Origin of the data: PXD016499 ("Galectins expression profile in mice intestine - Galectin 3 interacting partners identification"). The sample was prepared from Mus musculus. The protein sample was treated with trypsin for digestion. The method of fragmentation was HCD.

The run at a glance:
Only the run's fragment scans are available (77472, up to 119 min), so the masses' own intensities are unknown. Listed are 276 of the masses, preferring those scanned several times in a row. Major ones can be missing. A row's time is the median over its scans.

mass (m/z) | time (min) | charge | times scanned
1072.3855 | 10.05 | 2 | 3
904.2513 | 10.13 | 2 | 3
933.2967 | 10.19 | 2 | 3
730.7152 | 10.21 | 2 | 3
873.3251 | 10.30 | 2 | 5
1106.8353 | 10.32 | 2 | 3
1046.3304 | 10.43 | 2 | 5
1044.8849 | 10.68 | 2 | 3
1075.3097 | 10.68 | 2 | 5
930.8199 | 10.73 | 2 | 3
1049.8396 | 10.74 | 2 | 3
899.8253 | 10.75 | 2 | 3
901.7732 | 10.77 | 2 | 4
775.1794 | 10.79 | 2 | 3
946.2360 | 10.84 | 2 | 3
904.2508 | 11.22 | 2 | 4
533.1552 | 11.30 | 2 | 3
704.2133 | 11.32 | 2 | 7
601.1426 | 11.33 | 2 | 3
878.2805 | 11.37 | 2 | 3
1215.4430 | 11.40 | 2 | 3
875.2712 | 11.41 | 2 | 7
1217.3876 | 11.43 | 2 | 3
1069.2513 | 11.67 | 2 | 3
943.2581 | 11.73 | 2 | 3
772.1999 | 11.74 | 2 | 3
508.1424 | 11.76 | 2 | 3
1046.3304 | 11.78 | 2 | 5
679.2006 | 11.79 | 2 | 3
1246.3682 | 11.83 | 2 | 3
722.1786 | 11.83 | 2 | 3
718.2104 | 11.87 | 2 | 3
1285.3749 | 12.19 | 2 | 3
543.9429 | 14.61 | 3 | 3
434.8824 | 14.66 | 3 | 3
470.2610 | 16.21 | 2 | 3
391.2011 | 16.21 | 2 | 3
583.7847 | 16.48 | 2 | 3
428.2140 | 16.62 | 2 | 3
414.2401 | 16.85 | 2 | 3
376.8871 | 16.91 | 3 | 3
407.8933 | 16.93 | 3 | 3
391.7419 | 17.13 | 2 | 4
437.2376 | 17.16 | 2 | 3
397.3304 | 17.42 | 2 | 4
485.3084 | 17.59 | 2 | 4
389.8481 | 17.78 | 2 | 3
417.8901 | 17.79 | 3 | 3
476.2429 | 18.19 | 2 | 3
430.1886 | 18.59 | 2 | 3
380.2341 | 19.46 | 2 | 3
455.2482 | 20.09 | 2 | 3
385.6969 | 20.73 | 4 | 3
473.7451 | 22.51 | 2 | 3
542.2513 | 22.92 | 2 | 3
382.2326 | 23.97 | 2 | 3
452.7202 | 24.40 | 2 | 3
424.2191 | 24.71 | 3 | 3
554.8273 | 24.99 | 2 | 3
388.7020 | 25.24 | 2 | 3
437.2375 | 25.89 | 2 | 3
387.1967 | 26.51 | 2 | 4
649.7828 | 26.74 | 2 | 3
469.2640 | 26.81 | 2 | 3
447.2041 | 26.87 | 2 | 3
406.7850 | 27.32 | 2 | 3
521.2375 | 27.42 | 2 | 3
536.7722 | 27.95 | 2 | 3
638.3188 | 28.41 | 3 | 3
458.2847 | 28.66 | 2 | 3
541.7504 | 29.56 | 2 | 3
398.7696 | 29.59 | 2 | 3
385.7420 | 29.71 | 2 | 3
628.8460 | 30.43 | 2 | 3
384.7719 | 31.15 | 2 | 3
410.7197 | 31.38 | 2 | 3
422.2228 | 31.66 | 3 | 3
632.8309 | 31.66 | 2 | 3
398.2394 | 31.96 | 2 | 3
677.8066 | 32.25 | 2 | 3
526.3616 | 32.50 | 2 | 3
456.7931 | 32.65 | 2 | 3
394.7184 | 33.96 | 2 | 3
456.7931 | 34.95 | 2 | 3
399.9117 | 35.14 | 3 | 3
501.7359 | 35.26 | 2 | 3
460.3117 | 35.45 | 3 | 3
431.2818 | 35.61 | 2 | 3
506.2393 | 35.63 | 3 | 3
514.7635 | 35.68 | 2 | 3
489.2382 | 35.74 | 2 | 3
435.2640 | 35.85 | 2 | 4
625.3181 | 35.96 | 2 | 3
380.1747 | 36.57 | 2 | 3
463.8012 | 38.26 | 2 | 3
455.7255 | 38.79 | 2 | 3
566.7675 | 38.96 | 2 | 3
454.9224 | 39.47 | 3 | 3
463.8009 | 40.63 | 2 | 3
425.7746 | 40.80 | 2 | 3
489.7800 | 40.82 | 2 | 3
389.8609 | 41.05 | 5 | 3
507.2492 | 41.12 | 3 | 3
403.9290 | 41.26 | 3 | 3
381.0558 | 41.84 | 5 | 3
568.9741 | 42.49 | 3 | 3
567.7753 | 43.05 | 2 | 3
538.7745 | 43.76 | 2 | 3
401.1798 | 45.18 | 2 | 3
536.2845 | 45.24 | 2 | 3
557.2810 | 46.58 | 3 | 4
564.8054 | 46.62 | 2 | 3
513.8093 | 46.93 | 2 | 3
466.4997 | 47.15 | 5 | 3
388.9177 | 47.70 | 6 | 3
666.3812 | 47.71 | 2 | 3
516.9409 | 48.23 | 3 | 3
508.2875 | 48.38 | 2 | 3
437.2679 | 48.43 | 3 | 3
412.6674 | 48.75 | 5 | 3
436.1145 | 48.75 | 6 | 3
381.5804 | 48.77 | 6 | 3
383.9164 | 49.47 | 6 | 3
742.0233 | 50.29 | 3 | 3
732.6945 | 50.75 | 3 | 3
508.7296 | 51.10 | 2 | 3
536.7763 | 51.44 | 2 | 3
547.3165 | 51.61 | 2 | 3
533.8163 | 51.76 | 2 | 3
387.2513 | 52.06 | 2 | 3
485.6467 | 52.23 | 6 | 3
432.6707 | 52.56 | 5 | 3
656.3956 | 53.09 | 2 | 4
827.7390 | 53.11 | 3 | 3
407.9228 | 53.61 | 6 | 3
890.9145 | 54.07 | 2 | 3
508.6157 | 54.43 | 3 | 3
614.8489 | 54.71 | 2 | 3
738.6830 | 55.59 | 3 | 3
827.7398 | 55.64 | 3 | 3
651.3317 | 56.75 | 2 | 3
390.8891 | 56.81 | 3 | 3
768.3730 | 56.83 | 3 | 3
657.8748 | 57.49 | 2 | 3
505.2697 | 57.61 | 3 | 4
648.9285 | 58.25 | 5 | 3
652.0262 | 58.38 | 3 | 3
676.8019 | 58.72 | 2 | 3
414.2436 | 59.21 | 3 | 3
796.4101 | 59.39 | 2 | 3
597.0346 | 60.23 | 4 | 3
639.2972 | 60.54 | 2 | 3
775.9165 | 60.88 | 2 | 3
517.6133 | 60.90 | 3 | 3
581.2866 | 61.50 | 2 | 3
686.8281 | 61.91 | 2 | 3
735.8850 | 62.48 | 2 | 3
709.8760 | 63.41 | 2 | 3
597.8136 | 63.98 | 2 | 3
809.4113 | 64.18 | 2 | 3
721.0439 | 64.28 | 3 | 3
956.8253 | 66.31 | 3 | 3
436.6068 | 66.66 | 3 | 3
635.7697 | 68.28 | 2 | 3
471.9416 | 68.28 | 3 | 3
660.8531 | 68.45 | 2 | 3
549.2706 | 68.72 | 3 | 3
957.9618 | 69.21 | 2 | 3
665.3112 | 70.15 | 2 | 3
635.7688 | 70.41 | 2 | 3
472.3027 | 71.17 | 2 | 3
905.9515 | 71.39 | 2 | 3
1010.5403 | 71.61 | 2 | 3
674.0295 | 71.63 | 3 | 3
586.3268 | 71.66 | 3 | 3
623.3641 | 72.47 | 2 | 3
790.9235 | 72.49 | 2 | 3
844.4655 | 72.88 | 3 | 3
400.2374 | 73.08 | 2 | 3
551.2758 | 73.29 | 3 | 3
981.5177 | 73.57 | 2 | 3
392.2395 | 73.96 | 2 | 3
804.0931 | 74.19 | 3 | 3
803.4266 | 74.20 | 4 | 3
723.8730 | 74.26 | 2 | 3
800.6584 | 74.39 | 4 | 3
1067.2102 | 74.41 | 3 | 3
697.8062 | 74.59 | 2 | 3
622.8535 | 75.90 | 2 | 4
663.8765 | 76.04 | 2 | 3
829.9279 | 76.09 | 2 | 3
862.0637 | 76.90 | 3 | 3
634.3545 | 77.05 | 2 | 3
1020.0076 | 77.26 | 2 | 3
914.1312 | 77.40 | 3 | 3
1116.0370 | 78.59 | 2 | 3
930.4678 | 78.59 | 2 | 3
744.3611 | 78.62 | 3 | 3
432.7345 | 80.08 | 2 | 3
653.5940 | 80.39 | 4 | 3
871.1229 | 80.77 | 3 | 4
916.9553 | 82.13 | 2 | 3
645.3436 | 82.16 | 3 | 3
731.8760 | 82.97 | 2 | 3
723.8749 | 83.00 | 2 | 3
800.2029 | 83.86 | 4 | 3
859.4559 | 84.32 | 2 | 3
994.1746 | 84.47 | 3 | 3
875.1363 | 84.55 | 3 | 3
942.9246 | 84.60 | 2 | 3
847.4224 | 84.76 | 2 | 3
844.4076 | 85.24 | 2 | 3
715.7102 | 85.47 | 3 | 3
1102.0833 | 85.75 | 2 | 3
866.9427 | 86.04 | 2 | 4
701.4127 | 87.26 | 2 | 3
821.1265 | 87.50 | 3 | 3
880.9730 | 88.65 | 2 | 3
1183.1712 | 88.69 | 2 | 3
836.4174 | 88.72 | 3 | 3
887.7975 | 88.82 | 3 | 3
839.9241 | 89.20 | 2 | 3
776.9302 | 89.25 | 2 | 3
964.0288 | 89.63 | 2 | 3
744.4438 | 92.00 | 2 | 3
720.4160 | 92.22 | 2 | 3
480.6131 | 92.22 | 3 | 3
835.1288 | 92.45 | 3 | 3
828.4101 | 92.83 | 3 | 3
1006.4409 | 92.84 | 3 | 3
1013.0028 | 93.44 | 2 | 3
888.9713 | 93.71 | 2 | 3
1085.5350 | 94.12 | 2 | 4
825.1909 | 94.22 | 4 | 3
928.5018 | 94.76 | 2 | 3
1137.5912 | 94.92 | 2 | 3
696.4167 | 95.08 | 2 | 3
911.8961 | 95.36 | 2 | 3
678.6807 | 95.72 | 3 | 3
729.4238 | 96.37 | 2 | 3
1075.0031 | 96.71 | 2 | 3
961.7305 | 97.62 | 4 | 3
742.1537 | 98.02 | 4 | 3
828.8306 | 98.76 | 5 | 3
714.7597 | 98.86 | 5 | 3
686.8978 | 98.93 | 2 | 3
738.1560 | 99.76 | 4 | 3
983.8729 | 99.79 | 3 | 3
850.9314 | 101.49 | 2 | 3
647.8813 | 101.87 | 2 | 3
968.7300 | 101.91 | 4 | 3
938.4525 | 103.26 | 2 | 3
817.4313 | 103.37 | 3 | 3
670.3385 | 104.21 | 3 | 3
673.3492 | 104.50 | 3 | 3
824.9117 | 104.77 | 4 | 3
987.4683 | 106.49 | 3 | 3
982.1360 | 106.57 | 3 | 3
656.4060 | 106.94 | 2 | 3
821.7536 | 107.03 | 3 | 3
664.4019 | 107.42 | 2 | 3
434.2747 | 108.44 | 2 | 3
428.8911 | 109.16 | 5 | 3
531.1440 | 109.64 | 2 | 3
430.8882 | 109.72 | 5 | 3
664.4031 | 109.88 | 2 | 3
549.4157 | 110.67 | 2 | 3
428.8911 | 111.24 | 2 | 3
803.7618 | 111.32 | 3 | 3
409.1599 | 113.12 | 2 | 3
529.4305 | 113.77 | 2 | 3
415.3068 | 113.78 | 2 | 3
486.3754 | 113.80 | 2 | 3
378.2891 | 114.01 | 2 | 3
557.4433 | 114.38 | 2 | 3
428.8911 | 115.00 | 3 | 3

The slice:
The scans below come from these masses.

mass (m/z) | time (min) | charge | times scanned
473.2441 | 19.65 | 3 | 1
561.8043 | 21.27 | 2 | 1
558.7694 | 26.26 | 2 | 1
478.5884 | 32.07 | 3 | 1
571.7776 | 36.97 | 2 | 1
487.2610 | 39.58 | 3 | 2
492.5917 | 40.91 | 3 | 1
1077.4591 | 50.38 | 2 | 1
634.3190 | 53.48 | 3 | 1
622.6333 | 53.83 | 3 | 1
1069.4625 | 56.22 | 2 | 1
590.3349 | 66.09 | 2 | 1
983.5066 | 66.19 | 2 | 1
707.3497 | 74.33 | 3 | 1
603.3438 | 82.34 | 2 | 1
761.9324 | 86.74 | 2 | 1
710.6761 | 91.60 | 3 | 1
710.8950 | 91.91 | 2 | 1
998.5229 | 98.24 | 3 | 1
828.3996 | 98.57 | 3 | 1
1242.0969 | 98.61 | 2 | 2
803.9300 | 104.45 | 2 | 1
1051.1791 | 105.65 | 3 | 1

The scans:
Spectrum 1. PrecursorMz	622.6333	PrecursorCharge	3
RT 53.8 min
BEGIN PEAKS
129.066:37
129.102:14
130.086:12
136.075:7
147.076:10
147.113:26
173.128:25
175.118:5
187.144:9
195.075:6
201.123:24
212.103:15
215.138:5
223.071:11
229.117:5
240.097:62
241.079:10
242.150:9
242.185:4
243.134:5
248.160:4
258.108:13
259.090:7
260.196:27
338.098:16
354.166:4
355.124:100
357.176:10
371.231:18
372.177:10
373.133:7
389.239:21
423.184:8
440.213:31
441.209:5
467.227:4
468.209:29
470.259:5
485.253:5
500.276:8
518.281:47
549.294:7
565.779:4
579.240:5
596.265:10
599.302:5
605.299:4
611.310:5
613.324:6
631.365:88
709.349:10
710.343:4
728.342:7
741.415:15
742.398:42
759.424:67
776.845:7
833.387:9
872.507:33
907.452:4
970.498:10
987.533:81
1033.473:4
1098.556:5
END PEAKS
Labelled peaks:
y1 +K	147.113
y2 +T	248.160
y8	907.452
y14(2+)	776.845
y15(2+) +I	833.387
b2 +TV	201.123
b4 +IG	371.231
y1-H2O	129.102
y1-NH3	130.086
a2	173.128
Best match: TVIGC[Carbamidomethyl]SGFHGDC[Carbamidomethyl]LTLTK
Conf.: 75%
Runners-up: other [25%]
Likely also present: EQDLQLEELK, charge 2, m/z 622.82; its peaks: b2 258.108, y2 260.196, b3 373.133, y3 389.239, y4 518.281, y5 631.365, y6 759.424, y7 872.507, y8 987.533

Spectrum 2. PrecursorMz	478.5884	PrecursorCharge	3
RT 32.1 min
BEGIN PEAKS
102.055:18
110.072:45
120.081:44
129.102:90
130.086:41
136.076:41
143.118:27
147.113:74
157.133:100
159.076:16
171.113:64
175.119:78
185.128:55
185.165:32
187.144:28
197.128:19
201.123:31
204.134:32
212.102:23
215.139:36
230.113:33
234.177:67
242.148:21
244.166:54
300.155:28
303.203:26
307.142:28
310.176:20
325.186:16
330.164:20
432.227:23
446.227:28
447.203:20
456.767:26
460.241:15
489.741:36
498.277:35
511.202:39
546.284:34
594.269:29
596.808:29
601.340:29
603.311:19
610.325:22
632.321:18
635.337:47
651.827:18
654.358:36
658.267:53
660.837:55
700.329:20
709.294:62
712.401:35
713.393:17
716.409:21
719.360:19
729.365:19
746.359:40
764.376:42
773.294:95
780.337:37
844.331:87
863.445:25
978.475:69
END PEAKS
Labelled peaks:
y1 +R	175.119
y4 +SHV	498.277
y5 +H	635.337
y6 +E	764.376
y7 +V	863.445
y7(2+)	432.227
y8 +D	978.475
y8(2+)	489.741
y9(2+) +I	546.284
y10(2+) +T	596.808
y11(2+) +A	632.321
y12(2+) +G	660.837
b2 +LG	171.113
b3 +A	242.148
y12-H2O(2+)	651.827
b4-H2O	325.186
a2	143.118
internal-GAT-H2O	212.102
internal-GAT	230.113
internal-TID	330.164
imm(E)	102.055
imm(H)	110.072
Best match: LGATIDVEHSHVR
Conf.: 99%

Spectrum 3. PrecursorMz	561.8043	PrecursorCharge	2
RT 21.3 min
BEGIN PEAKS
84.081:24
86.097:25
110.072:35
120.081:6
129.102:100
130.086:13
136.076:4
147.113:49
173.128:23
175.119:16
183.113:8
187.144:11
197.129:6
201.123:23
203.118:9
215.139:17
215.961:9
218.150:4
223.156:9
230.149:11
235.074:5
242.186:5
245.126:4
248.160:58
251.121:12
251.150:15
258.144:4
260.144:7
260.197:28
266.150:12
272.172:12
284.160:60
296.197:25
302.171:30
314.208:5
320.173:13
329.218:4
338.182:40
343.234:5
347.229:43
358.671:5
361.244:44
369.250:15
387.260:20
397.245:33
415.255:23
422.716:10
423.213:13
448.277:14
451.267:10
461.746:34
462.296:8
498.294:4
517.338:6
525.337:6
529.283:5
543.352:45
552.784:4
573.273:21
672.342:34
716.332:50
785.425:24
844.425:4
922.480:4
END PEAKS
Labelled peaks:
y1 +R	175.119
y5	573.273
y6 +V	672.342
y7 +L	785.425
y8 +H	922.480
y8(2+)	461.746
b2 +SL	201.123
b3 +H	338.182
b4 +L	451.267
y2-NH3	245.126
b2-H2O	183.113
b3-H2O	320.173
a2	173.128
imm(L/I)	86.097
imm(H)	110.072
Best match: SLHLVSSHSR
Conf.: 99%

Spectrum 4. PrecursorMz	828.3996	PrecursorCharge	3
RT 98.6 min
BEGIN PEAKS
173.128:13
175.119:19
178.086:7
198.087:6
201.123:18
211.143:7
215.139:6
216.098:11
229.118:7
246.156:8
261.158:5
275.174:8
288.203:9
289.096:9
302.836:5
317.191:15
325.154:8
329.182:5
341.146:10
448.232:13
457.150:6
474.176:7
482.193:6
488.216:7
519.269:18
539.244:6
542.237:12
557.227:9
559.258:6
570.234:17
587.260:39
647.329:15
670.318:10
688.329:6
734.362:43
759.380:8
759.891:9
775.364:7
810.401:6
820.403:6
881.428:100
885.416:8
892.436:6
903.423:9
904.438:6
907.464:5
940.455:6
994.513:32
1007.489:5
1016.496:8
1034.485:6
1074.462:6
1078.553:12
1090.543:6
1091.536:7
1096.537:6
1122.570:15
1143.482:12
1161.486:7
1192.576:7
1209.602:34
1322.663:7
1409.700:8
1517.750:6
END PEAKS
Labelled peaks:
y1 +R	175.119
y2 +A	246.156
y3 +A	317.191
y4 +M	448.232
y5 +A	519.269
y6 +Q	647.329
y7 +S	734.362
y8 +F	881.428
y9 +I	994.513
y10 +Q	1122.570
y11 +S	1209.602
b3 +AC[Carbamidomethyl]G	289.096
b5 +AN	474.176
b6 +L	587.260
b10	1074.462
b11 +S	1161.486
y11-NH3	1192.576
y17-NH3(2+)	940.455
b5-NH3	457.150
b6-NH3	570.234
b11-H2O	1143.482
internal-SI-CO	173.128
internal-SQ-H2O	198.087
internal-SI	201.123
internal-LP	211.143
internal-SQ	216.098
internal-IF	261.158
internal-ISQ	329.182
internal-PEN	341.146
internal-PENF	488.216
internal-PENFSI	688.329
Best match: AC[Carbamidomethyl]GANLPENFSISQIFSQAMAAR
Conf.: 99%

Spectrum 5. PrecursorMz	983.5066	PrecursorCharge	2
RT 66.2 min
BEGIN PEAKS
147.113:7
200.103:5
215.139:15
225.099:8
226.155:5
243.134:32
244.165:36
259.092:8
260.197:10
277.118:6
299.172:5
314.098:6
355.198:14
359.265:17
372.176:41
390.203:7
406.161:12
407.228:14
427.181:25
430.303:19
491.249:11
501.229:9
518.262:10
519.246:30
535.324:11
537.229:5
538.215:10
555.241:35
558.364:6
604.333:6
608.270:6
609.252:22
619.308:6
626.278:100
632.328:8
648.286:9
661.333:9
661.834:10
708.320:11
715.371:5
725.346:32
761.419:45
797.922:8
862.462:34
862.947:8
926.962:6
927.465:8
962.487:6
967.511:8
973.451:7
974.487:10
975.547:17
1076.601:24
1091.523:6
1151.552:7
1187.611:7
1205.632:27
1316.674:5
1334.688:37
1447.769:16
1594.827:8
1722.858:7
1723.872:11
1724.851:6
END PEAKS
Labelled peaks:
y1 +K	147.113
y2 +P	244.165
y3 +Y	407.228
y4 +K	535.324
y6 +PE	761.419
y7 +T	862.462
y8 +L	975.547
y9 +T	1076.601
y10 +E	1205.632
y11 +E	1334.688
y12 +L	1447.769
y13 +F	1594.827
y13(2+)	797.922
y14 +E	1723.872
y15(2+) +E	926.962
b2 +IE	243.134
b3 +E	372.176
b4 +F	519.246
b5 +L	632.328
b14	1722.858
y2-H2O	226.155
y3-NH3	390.203
y11-H2O	1316.674
y12-H2O(2+)	715.371
b4-H2O	501.229
b8-H2O	973.451
a2	215.139
a4	491.249
a5	604.333
parent-H2O(2+)	974.487
internal-EE	259.092
internal-EF	277.118
internal-PEK	355.198
internal-EEF	406.161
internal-PEKY	518.262
y15(2+) M+1	927.465
Best match: IEEFLEETLTPEKYPK
Conf.: 99%

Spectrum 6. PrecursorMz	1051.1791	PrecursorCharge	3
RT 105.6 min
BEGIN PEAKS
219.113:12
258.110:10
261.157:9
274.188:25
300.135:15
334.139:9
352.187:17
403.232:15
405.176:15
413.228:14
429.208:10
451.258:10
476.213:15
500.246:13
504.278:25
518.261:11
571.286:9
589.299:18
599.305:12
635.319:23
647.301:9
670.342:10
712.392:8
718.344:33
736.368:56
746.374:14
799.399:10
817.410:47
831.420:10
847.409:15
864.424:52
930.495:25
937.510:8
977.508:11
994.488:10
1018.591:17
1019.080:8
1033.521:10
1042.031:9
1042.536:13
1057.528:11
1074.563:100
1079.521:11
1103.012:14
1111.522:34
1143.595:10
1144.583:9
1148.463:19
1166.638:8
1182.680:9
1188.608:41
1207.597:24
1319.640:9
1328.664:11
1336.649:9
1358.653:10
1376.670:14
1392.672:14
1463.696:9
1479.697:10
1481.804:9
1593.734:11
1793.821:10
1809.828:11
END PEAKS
Labelled peaks:
y2 +VR	274.188
y3 +E	403.232
y4 +T	504.278
y5 +M	635.319
y6 +T	736.368
y7 +Q	864.424
y8 +I	977.508
y9 +P	1074.563
y10 +N	1188.608
y11 +M	1319.640
y12 +G	1376.670
y13 +S	1463.696
y16 +SEN	1793.821
y20(2+)	1111.522
b2 +AF	219.113
b4 +AD	405.176
b5 +A	476.213
b6 +L	589.299
b7 +E	718.344
b8 +V	817.410
b9 +I	930.495
y9-NH3	1057.528
y12-H2O	1358.653
y20-CH4SO(2+)	1079.521
y20-NH3(2+)	1103.012
b6-H2O	571.286
b8-H2O	799.399
internal-ADA	258.110
internal-FAD	334.139
Best match: AFADALEVIPM[Oxidation]ALSENSGMNPIQTMTEVR
Conf.: 90%
Runners-up: AFADALEVIPMALSENSGM[Oxidation]NPIQTMTEVR [5%]

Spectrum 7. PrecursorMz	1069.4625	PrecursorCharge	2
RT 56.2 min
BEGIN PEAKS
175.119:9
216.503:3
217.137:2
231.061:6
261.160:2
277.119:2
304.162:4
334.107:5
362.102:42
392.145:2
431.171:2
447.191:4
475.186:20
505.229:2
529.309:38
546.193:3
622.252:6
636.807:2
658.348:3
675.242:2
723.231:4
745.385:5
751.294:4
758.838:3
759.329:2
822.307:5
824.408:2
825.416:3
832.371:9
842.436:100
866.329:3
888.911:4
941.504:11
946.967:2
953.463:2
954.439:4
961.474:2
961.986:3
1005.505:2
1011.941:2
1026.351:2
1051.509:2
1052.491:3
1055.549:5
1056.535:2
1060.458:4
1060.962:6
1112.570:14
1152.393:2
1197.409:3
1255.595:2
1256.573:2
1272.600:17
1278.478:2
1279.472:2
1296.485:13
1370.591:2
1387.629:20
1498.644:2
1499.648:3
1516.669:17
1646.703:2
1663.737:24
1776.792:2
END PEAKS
Labelled peaks:
y1 +R	175.119
y2 +E	304.162
y4 +PK	529.309
y5 +E	658.348
y6 +S	745.385
y7 +P	842.436
y8 +V	941.504
y9 +N	1055.549
y10 +G	1112.570
y11 +C[Carbamidomethyl]	1272.600
y11(2+)	636.807
y12 +D	1387.629
y13 +E	1516.669
y13(2+)	758.838
y14 +F	1663.737
y14(2+)	832.371
y15(2+) +I	888.911
y16(2+) +M	954.439
y17(2+) +D	1011.941
b2 +DD	231.061
b3 +M	362.102
b4 +I	475.186
b5 +F	622.252
b6 +E	751.294
b7 +D	866.329
b8 +C[Carbamidomethyl]	1026.351
b10 +GN	1197.409
b11 +V	1296.485
y7-NH3	825.416
y12-NH3	1370.591
y13-H2O	1498.644
y13-NH3	1499.648
y14-NH3	1646.703
b11-H2O	1278.478
b11-NH3	1279.472
a3	334.107
a4	447.191
parent-H2O(2+)	1060.458
internal-IF	261.160
internal-FE	277.119
internal-FED	392.145
internal-C[Carbamidomethyl]GNV	431.171
internal-IFED	505.229
parent-H2O(2+) M+1	1060.962
Best match: DDMIFEDC[Carbamidomethyl]GNVPSEPKER
Conf.: 99%

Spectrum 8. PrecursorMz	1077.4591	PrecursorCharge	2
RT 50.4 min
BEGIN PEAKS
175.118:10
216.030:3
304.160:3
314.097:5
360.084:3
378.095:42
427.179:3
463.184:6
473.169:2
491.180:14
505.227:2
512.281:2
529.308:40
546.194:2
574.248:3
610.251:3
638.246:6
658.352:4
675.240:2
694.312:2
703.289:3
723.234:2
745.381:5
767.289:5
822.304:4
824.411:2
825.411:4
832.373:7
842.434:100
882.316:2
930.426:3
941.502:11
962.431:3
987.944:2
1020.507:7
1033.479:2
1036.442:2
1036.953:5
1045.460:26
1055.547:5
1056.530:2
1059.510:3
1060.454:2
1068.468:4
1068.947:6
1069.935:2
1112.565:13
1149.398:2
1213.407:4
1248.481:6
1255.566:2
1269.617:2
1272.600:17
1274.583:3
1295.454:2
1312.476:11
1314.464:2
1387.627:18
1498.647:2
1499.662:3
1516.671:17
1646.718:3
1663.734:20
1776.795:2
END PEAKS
Relative to scan 7, this peptide measures about 15.99 Da heavier. Recurring here: that scan's y8, y9, y10, y11, y12, y13, y14 and y14(2+). Moved by the same mass: that scan's b3 to 378.095, b4 to 491.180, b5 to 638.246, b6 to 767.289, b7 to 882.316.
Labelled peaks:
y1 +R	175.118
y2 +E	304.160
y4 +PK	529.308
y5 +E	658.352
y6 +S	745.381
y7 +P	842.434
y8 +V	941.502
y9 +N	1055.547
y10 +G	1112.565
y11 +C[Carbamidomethyl]	1272.600
y12 +D	1387.627
y12(2+)	694.312
y13 +E	1516.671
y14 +F	1663.734
y14(2+)	832.373
y16(2+) +M[Oxidation]I	962.431
b3 +DDM[Oxidation]	378.095
b4 +I	491.180
b5 +F	638.246
b6 +E	767.289
b7 +D	882.316
b10 +C[Carbamidomethyl]GN	1213.407
b11 +V	1312.476
y4-NH3	512.281
y7-NH3	825.411
y11-NH3	1255.566
y13-H2O	1498.647
y14-NH3	1646.718
y16-CH4SO(2+)	930.426
b3-CH4SO	314.097
b3-H2O	360.084
b4-CH4SO	427.179
b4-H2O	473.169
b5-CH4SO	574.248
b6-CH4SO	703.289
b11-CH4SO	1248.481
b11-NH3	1295.454
a4	463.184
a5	610.251
parent-CH4SO(2+)	1045.460
parent-NH3(2+)	1068.947
internal-IFED	505.227
y13-H2O M+1	1499.662
Best match: DDM[Oxidation]IFEDC[Carbamidomethyl]GNVPSEPKER
Conf.: 99%

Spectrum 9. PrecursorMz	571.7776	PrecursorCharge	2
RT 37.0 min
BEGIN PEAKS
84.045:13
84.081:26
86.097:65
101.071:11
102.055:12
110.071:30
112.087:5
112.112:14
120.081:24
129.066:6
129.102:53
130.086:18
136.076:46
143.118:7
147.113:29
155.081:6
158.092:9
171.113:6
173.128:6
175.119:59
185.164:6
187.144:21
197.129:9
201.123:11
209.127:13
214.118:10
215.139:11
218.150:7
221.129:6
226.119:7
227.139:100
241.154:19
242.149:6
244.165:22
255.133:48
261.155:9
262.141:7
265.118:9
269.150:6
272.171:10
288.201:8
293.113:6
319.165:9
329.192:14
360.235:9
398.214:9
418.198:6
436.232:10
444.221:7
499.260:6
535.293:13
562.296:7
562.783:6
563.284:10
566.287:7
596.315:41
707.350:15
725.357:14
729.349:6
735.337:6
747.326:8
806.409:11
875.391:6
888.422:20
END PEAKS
Labelled peaks:
y1 +K	147.113
y3 +GG	261.155
y4 +H	398.214
y5 +T	499.260
y6 +P	596.315
y7 +E	725.357
y8 +Y	888.422
b2 +[Delta:H(2)C(2)]-DL	255.133
b3 +Y	418.198
y1-H2O	129.102
y1-NH3	130.086
y7-H2O	707.350
a2	227.139
internal-YE-CO	265.118
internal-YE	293.113
imm(E-H2O)	84.045
imm(K-NH3)	84.081
imm(L/I)	86.097
imm(E)	102.055
imm(H)	110.071
imm(Y)	136.076
Best match: [Delta:H(2)C(2)]-DLYEPTHGGK
Conf.: 75%
Runners-up: other [25%]

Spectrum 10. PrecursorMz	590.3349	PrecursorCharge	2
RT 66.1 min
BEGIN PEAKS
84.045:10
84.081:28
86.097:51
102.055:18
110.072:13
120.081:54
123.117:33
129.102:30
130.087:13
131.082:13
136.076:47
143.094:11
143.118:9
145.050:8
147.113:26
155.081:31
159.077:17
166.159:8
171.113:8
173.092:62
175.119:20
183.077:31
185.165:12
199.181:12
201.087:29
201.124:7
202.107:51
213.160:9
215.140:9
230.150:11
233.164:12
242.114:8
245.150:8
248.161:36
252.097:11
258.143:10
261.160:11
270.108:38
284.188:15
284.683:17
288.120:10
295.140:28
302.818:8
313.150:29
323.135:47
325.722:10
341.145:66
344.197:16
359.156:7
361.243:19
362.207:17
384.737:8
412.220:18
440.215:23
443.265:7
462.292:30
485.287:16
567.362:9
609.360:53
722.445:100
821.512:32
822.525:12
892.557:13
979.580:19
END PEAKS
Labelled peaks:
y1 +K	147.113
y2 +T	248.161
y3 +I	361.243
y4 +T	462.292
y5 +F	609.360
y6 +L	722.445
y7 +V	821.512
y8 +A	892.557
y9 +S	979.580
b2 +EA	201.087
b3 +S	288.120
b4 +A	359.156
y1-H2O	129.102
y1-NH3	130.087
y2-H2O	230.150
b2-H2O	183.077
b3-H2O	270.108
b4-H2O	341.145
b5-H2O	440.215
a1	102.055
a2	173.092
internal-AS-CO	131.082
internal-AV-CO	143.118
internal-AS	159.077
internal-AV	171.113
internal-VL-CO	185.165
internal-VL	213.160
internal-TI	215.140
internal-LF-CO	233.164
internal-SAV	258.143
internal-LF	261.160
internal-LFT-H2O	344.197
internal-LFT	362.207
imm(E-H2O)	84.045
imm(K-NH3)	84.081
imm(L/I)	86.097
imm(F)	120.081
Best match: EASAVLFTITK
Conf.: 99%

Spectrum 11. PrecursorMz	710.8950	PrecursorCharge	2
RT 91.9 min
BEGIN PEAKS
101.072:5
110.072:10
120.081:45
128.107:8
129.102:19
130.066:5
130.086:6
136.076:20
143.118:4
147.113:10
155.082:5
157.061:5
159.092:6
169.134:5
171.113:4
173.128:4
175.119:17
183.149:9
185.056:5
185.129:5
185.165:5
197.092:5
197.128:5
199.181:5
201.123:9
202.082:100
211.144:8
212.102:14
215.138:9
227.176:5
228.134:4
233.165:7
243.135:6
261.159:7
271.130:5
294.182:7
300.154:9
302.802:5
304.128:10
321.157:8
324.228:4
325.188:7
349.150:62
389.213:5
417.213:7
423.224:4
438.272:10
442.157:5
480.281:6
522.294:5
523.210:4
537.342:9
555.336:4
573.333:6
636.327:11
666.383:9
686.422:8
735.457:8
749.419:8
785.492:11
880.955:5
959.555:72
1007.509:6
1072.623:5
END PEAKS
Labelled peaks:
y1 +K	147.113
y2 +F	294.182
y3 +E	423.224
y4 +V	522.294
y6 +LN	749.419
y8 +PL	959.555
y8(2+)	480.281
b2 +SN	202.082
b3 +F	349.150
y1-H2O	129.102
y1-NH3	130.086
b2-NH3	185.056
a3	321.157
internal-LP-CO	183.149
internal-LL-CO	199.181
internal-LP	211.144
internal-LL	227.176
internal-LN	228.134
internal-FL-CO	233.165
internal-FL	261.159
internal-LPL	324.228
internal-PLLN	438.272
internal-PLLNV	537.342
internal-PLLNVE	666.383
imm(F)	120.081
Best match: SNFLPLLNVEFK
Conf.: 99%

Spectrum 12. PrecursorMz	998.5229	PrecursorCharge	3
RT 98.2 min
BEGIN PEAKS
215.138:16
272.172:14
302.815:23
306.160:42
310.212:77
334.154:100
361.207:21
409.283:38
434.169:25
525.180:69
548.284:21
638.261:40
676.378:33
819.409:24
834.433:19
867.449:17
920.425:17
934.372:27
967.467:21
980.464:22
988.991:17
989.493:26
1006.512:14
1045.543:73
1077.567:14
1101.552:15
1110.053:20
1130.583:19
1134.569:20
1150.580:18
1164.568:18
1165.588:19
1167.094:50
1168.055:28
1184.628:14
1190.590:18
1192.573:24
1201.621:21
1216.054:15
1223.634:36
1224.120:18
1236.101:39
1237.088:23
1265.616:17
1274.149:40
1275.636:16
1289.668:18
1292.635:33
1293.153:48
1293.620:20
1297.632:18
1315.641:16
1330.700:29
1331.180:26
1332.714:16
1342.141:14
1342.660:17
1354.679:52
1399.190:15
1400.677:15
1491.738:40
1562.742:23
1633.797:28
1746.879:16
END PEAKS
Labelled peaks: none made
Best match: unknown

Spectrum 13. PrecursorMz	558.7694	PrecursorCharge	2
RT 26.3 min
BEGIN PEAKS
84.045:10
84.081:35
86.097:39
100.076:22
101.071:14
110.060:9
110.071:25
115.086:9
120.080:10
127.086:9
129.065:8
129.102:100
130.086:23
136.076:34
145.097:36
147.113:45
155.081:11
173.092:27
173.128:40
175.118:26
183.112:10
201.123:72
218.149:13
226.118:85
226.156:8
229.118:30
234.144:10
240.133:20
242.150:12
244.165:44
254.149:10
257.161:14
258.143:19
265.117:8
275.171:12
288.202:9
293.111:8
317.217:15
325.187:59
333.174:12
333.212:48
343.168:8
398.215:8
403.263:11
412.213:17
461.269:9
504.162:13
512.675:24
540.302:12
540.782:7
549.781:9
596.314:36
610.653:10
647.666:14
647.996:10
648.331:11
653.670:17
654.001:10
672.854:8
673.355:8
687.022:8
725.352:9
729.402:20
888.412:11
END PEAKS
Labelled peaks:
y1 +K	147.113
y4 +HGG	398.215
y6 +PT	596.314
y7 +E	725.352
y8 +Y	888.412
b2 +DL	229.118
y1-H2O	129.102
y1-NH3	130.086
a2	201.123
imm(E-H2O)	84.045
imm(K-NH3)	84.081
imm(L/I)	86.097
imm(H)	110.071
imm(Y)	136.076
Best match: DLYEPTHGGK
Conf.: 98%

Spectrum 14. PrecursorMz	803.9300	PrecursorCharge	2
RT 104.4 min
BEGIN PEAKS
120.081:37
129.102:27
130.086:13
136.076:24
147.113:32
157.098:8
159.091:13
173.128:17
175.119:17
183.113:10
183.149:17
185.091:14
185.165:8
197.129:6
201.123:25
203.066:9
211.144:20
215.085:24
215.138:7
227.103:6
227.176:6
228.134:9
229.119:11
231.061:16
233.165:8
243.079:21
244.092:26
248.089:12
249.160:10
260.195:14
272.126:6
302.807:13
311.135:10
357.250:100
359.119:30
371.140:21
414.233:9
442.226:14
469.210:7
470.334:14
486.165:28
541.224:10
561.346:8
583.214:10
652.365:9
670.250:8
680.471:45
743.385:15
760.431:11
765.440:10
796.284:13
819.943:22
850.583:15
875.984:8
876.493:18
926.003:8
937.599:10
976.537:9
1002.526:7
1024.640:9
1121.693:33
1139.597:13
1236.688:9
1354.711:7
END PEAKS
Labelled peaks:
y1 +K	147.113
y2 +L	260.195
y3 +P	357.250
y4 +L	470.334
y6 +PL	680.471
y8 +GL	850.583
y9 +S	937.599
y10 +S	1024.640
y11 +P	1121.693
y11(2+)	561.346
b2 +C[Pyro-carbamidomethyl]V	243.079
b3 +Q	371.140
b4 +D	486.165
b5 +P	583.214
b6 +S	670.250
y1-H2O	129.102
y1-NH3	130.086
a2	215.085
internal-PS-CO	157.098
internal-LP-CO	183.149
internal-PS	185.091
internal-LP	211.144
internal-LL	227.176
internal-VQ	228.134
internal-QD	244.092
internal-PSS	272.126
internal-PSSGL	442.226
Best match: C[Pyro-carbamidomethyl]VQDPSSGLPLLPLK
Conf.: 75%
Runners-up: other [25%]

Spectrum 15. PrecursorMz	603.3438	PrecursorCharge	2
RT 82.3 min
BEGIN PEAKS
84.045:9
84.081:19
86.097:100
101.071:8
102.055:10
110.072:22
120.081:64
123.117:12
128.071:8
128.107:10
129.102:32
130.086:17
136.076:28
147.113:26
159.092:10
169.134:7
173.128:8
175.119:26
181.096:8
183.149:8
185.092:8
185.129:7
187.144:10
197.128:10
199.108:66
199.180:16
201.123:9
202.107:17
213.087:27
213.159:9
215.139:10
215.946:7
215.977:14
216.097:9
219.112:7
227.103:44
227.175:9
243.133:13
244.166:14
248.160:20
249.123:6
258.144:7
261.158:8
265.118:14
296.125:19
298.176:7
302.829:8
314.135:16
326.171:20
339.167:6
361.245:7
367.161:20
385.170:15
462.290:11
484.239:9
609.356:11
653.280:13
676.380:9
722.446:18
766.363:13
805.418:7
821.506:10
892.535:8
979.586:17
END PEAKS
Against scan 10, this peptide measures about 26.02 Da heavier. The peaks in common include scan 10's y1, y2, y3, y4, y5, y6, y7 and y9. Moved by the same mass: that scan's b2 to 227.103, b3 to 314.135, b4 to 385.170.
Labelled peaks:
y1 +K	147.113
y2 +T	248.160
y3 +I	361.245
y4 +T	462.290
y5 +F	609.356
y6 +L	722.446
y7 +V	821.506
y8 +A	892.535
y9 +S	979.586
b2 +[Delta:H(2)C(2)]-EA	227.103
b3 +S	314.135
b4 +A	385.170
b5 +V	484.239
y1-H2O	129.102
y1-NH3	130.086
b3-H2O	296.125
b4-H2O	367.161
a1	128.071
a2	199.108
internal-TI-CO	187.144
internal-TI-H2O	197.128
internal-VL	213.159
internal-TI	215.139
internal-FT	249.123
internal-SAV	258.144
internal-LF	261.158
imm(E-H2O)	84.045
imm(K-NH3)	84.081
imm(L/I)	86.097
imm(E)	102.055
imm(F)	120.081
Best match: [Delta:H(2)C(2)]-EASAVLFTITK
Conf.: 90%

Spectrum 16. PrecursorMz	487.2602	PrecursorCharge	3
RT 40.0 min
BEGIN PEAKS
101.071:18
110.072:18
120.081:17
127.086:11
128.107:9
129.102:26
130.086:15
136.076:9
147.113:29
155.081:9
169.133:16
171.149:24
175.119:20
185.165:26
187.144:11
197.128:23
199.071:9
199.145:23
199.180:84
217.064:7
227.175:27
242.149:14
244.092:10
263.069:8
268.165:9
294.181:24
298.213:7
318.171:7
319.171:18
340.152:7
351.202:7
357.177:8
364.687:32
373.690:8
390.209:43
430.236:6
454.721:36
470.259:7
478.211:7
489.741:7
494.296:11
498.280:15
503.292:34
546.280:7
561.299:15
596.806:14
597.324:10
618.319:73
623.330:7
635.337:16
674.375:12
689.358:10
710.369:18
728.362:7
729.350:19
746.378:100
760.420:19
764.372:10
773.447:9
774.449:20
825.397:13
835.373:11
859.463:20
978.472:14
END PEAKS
Relative to scan 2, this peptide measures about 26.02 Da heavier. Recurring here: scan 2's y1, y4, y5, y6, y8, y8(2+), y9(2+) and y10(2+). Shifted by that mass: that scan's b2 to 197.128, b3 to 268.165.
Labelled peaks:
y1 +R	175.119
y4 +SHV	498.280
y5 +H	635.337
y5(2+)	318.171
y6 +E	764.372
y8 +DV	978.472
y8(2+)	489.741
y9(2+) +I	546.280
y10(2+) +T	596.806
b2 +[Delta:H(2)C(2)]-LG	197.128
b3 +A	268.165
b6 +TID	597.324
y6-H2O(2+)	373.690
b4-H2O	351.202
a2	169.133
imm(H)	110.072
Best match: [Delta:H(2)C(2)]-LGATIDVEHSHVR
Conf.: 85%
Runners-up: other [15%]

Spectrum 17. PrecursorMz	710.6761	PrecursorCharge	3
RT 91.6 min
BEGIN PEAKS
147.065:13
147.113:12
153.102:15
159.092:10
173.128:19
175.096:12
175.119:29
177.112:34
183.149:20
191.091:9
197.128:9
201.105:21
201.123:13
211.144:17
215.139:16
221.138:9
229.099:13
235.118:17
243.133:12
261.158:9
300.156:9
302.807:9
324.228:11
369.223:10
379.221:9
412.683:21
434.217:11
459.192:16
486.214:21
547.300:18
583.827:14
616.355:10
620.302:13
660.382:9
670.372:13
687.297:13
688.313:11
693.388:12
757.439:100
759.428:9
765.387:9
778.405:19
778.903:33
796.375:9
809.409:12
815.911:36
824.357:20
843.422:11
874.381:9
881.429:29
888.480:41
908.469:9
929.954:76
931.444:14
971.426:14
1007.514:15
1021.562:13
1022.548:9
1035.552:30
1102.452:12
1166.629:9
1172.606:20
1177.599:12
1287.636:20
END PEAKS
Labelled peaks:
y1 +R	175.119
y3 +MQ	434.217
y4 +L	547.300
y5 +L	660.382
y6 +P	757.439
y6(2+)	379.221
y7 +M	888.480
y8 +F	1035.552
y9 +H	1172.606
y10 +D	1287.636
y12(2+) +EI	765.387
y13(2+) +T	815.911
y14(2+) +M	881.429
y15(2+) +P	929.954
y15(3+)	620.302
b12(2+)	687.297
internal-PLL	324.228
internal-PMTE	459.192
Best match: GDVPMTEIDHFMPLLMQR
Conf.: 99%

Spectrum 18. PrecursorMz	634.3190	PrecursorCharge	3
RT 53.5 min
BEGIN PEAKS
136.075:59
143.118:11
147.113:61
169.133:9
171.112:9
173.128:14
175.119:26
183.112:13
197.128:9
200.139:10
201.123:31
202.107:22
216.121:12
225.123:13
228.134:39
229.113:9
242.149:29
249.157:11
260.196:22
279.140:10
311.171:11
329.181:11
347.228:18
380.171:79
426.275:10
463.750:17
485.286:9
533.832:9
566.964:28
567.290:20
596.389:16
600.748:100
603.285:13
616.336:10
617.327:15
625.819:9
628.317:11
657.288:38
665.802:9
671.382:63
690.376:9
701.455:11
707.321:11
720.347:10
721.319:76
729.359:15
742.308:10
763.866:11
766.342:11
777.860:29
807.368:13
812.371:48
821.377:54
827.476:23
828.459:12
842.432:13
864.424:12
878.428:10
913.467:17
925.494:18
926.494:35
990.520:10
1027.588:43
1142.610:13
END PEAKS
Labelled peaks:
y1 +K	147.113
y2 +I	260.196
y3 +S	347.228
y6 +IQL	701.455
y9 +YYD	1142.610
y13(3+)	566.964
b6(2+)	380.171
b9(2+) +YYD	600.748
b10(2+) +I	657.288
b11(2+) +Q	721.319
b12(2+) +L	777.860
b13(2+) +S	821.377
b6-NH3	742.308
b13-H2O(2+)	812.371
parent-H2O(3+)	628.317
internal-LS-CO	173.128
internal-LS-H2O	183.112
internal-LS	201.123
internal-IQ	242.149
internal-QLS-H2O	311.171
internal-QLS	329.181
imm(Y)	136.075
Best match: SDRREDYYDIQLSIK
Conf.: 99%

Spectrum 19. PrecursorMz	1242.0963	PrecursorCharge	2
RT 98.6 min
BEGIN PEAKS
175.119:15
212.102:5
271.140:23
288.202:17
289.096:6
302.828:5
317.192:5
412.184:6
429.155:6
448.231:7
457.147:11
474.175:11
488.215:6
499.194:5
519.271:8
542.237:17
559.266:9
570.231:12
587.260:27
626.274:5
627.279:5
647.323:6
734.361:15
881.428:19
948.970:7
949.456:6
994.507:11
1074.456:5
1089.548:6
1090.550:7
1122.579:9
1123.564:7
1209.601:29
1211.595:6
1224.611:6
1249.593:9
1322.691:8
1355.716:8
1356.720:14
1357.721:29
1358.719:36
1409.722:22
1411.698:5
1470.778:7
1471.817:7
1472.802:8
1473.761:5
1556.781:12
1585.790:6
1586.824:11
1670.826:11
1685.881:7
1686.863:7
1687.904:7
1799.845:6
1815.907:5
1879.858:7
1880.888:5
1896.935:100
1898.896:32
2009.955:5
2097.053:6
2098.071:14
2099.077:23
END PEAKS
Same neutral mass as scan 4, at another charge and at about the same time. Shared peaks include that scan's y4, y5, y6, y7, y8, y9, y10 and y11.
Labelled peaks:
y1 +R	175.119
y3 +AA	317.192
y4 +M	448.231
y5 +A	519.271
y6 +Q	647.323
y7 +S	734.361
y8 +F	881.428
y9 +I	994.507
y10 +Q	1122.579
y11 +S	1209.601
y12 +I	1322.691
y13 +S	1409.722
y14 +F	1556.781
y15 +N	1670.826
y16 +E	1799.845
y17 +P	1896.935
y17(2+)	948.970
b3 +AC[Carbamidomethyl]G	289.096
b5 +AN	474.175
b6 +L	587.260
b10	1074.456
y20-NH3(2+)	1089.548
b5-NH3	457.147
b6-NH3	570.231
a6	559.266
internal-PENF	488.215
Best match: AC[Carbamidomethyl]GANLPENFSISQIFSQAMAAR
Conf.: 99%

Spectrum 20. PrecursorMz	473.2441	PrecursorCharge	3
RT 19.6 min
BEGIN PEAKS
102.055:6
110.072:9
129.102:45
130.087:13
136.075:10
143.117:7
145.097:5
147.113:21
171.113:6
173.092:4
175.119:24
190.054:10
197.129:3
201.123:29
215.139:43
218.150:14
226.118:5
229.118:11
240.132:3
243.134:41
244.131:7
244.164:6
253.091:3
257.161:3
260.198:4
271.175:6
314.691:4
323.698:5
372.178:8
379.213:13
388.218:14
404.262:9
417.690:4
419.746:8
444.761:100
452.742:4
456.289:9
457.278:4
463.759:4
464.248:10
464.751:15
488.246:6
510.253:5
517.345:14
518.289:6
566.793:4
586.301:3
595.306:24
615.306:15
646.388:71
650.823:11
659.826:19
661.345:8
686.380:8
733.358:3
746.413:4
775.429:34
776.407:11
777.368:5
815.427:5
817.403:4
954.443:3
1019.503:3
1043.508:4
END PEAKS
Labelled peaks:
y1 +K	147.113
y2 +A	218.150
y6	661.345
y8(2+) +KD	452.742
y9 +D	1019.503
y9(2+)	510.253
y10(2+) +L	566.793
y11(2+) +G	595.306
y12(2+) +E	659.826
b2 +VE	229.118
y1-H2O	129.102
y1-NH3	130.087
y4-H2O	457.278
y11-H2O(2+)	586.301
y12-H2O(2+)	650.823
a2	201.123
imm(E)	102.055
Best match: VEGLDKDGEKEAK
Conf.: 99%

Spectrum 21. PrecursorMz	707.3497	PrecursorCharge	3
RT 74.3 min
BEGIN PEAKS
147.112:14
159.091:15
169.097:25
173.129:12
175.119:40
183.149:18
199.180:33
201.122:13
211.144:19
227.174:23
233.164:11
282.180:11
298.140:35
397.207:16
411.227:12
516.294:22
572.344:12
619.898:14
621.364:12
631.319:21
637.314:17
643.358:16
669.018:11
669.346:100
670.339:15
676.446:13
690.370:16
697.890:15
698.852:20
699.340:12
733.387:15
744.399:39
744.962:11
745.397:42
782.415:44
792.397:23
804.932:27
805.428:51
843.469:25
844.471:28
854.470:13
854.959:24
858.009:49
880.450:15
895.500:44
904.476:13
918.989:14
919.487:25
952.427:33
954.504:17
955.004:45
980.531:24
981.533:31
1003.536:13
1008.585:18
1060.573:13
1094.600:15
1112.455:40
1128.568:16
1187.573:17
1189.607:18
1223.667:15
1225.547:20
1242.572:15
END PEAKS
Labelled peaks:
y1 +R	175.119
y7	792.397
y8 +C[Carbamidomethyl]	952.427
y9 +C[Carbamidomethyl]	1112.455
y10 +L	1225.547
b8	782.415
b9 +L	895.500
b10 +L	1008.585
Best match: RGSGPVDLLLC[Carbamidomethyl]C[Carbamidomethyl]GDFQAVR
Conf.: 90%
Likely also present: LPAEVSQAVELHVLDVAGNR, charge 3, m/z 706.38; its peaks: b2 211.144, b3 282.180, y6 631.319, y7 744.399, y8 843.469, y9 980.531

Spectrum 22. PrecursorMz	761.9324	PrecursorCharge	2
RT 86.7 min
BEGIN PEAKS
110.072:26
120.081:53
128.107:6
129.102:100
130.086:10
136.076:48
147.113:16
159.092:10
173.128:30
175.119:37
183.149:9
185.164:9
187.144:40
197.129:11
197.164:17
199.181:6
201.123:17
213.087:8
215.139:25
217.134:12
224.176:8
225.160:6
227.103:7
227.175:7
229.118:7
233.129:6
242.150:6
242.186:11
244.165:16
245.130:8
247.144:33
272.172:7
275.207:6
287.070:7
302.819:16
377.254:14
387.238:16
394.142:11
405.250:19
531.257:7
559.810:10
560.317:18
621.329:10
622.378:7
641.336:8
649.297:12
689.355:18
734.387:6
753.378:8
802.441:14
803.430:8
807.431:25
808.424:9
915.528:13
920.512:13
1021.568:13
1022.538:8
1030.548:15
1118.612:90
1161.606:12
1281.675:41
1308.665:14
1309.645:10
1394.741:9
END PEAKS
Labelled peaks:
y1 +R	175.119
y5	807.431
y6 +I	920.512
y7 +T	1021.568
y8 +P	1118.612
y8(2+)	559.810
y9 +Y	1281.675
y9(2+)	641.336
b2 +KI	242.186
b3 +Y	405.250
b2-H2O	224.176
b2-NH3	225.160
b3-H2O	387.238
a3	377.254
imm(F)	120.081
imm(Y)	136.076
imm(W)	159.092
Best match: KIYPTIWWLFR
Conf.: 99%
Likely also present: TIFMDLIEVQSAR, charge 2, m/z 761.90; its peaks: b2 215.139, y5 560.317, y6 689.355, y7 802.441, y8 915.528, y9 1030.548, y11 1308.665

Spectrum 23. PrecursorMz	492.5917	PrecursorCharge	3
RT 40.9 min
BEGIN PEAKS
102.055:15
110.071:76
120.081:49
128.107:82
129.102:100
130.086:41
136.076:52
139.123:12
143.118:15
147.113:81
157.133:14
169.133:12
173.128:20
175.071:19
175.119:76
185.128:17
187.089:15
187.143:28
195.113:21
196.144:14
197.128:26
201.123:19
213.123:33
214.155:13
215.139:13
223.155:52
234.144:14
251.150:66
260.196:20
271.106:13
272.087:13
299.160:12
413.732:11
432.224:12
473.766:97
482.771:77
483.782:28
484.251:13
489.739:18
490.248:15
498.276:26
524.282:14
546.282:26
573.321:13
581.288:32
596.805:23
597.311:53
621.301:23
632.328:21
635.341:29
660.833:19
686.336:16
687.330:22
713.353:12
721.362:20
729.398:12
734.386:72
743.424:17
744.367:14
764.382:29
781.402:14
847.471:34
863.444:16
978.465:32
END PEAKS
Compared with scan 2, this peptide measures about 42.01 Da heavier. The peaks in common include that scan's y6, y7, y7(2+), y8, y9(2+), y10(2+), y11(2+) and y12(2+). Shifted by that mass: scan 2's b2 to 213.123.
Labelled peaks:
y1 +R	175.119
y4 +SHV	498.276
y5 +H	635.341
y6 +E	764.382
y7 +V	863.444
y7(2+)	432.224
y8 +D	978.465
y9(2+) +I	546.282
y10(2+) +T	596.805
y11(2+) +A	632.328
y12(2+) +G	660.833
b2 +[Acetyl]-LG	213.123
b9(2+)	489.739
b2-H2O	195.113
a1	128.107
a2	185.128
imm(E)	102.055
imm(H)	110.071
Best match: [Acetyl]-LGATIDVEHSHVR
Conf.: 85%
Runners-up: other [15%]

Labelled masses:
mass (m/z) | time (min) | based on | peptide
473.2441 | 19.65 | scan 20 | VEGLDKDGEKEAK
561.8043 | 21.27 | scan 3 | SLHLVSSHSR
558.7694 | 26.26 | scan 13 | DLYEPTHGGK
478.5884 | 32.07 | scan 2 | LGATIDVEHSHVR
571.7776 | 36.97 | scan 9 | [Delta:H(2)C(2)]-DLYEPTHGGK (uncertain)
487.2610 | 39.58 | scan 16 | [Delta:H(2)C(2)]-LGATIDVEHSHVR
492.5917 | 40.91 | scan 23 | [Acetyl]-LGATIDVEHSHVR
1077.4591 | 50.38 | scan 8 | DDM[Oxidation]IFEDC[Carbamidomethyl]GNVPSEPKER
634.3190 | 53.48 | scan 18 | SDRREDYYDIQLSIK
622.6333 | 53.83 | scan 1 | TVIGC[Carbamidomethyl]SGFHGDC[Carbamidomethyl]LTLTK (uncertain)
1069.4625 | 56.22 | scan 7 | DDMIFEDC[Carbamidomethyl]GNVPSEPKER
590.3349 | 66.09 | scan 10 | EASAVLFTITK
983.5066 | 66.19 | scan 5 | IEEFLEETLTPEKYPK
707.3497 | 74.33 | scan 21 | RGSGPVDLLLC[Carbamidomethyl]C[Carbamidomethyl]GDFQAVR
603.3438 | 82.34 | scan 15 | [Delta:H(2)C(2)]-EASAVLFTITK
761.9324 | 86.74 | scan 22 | KIYPTIWWLFR
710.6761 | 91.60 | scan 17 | GDVPMTEIDHFMPLLMQR
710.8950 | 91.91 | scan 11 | SNFLPLLNVEFK
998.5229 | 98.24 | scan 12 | no label
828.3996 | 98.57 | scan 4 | AC[Carbamidomethyl]GANLPENFSISQIFSQAMAAR
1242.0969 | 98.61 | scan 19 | AC[Carbamidomethyl]GANLPENFSISQIFSQAMAAR
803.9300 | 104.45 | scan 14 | C[Pyro-carbamidomethyl]VQDPSSGLPLLPLK (uncertain)
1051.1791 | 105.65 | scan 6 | AFADALEVIPM[Oxidation]ALSENSGMNPIQTMTEVR (site uncertain)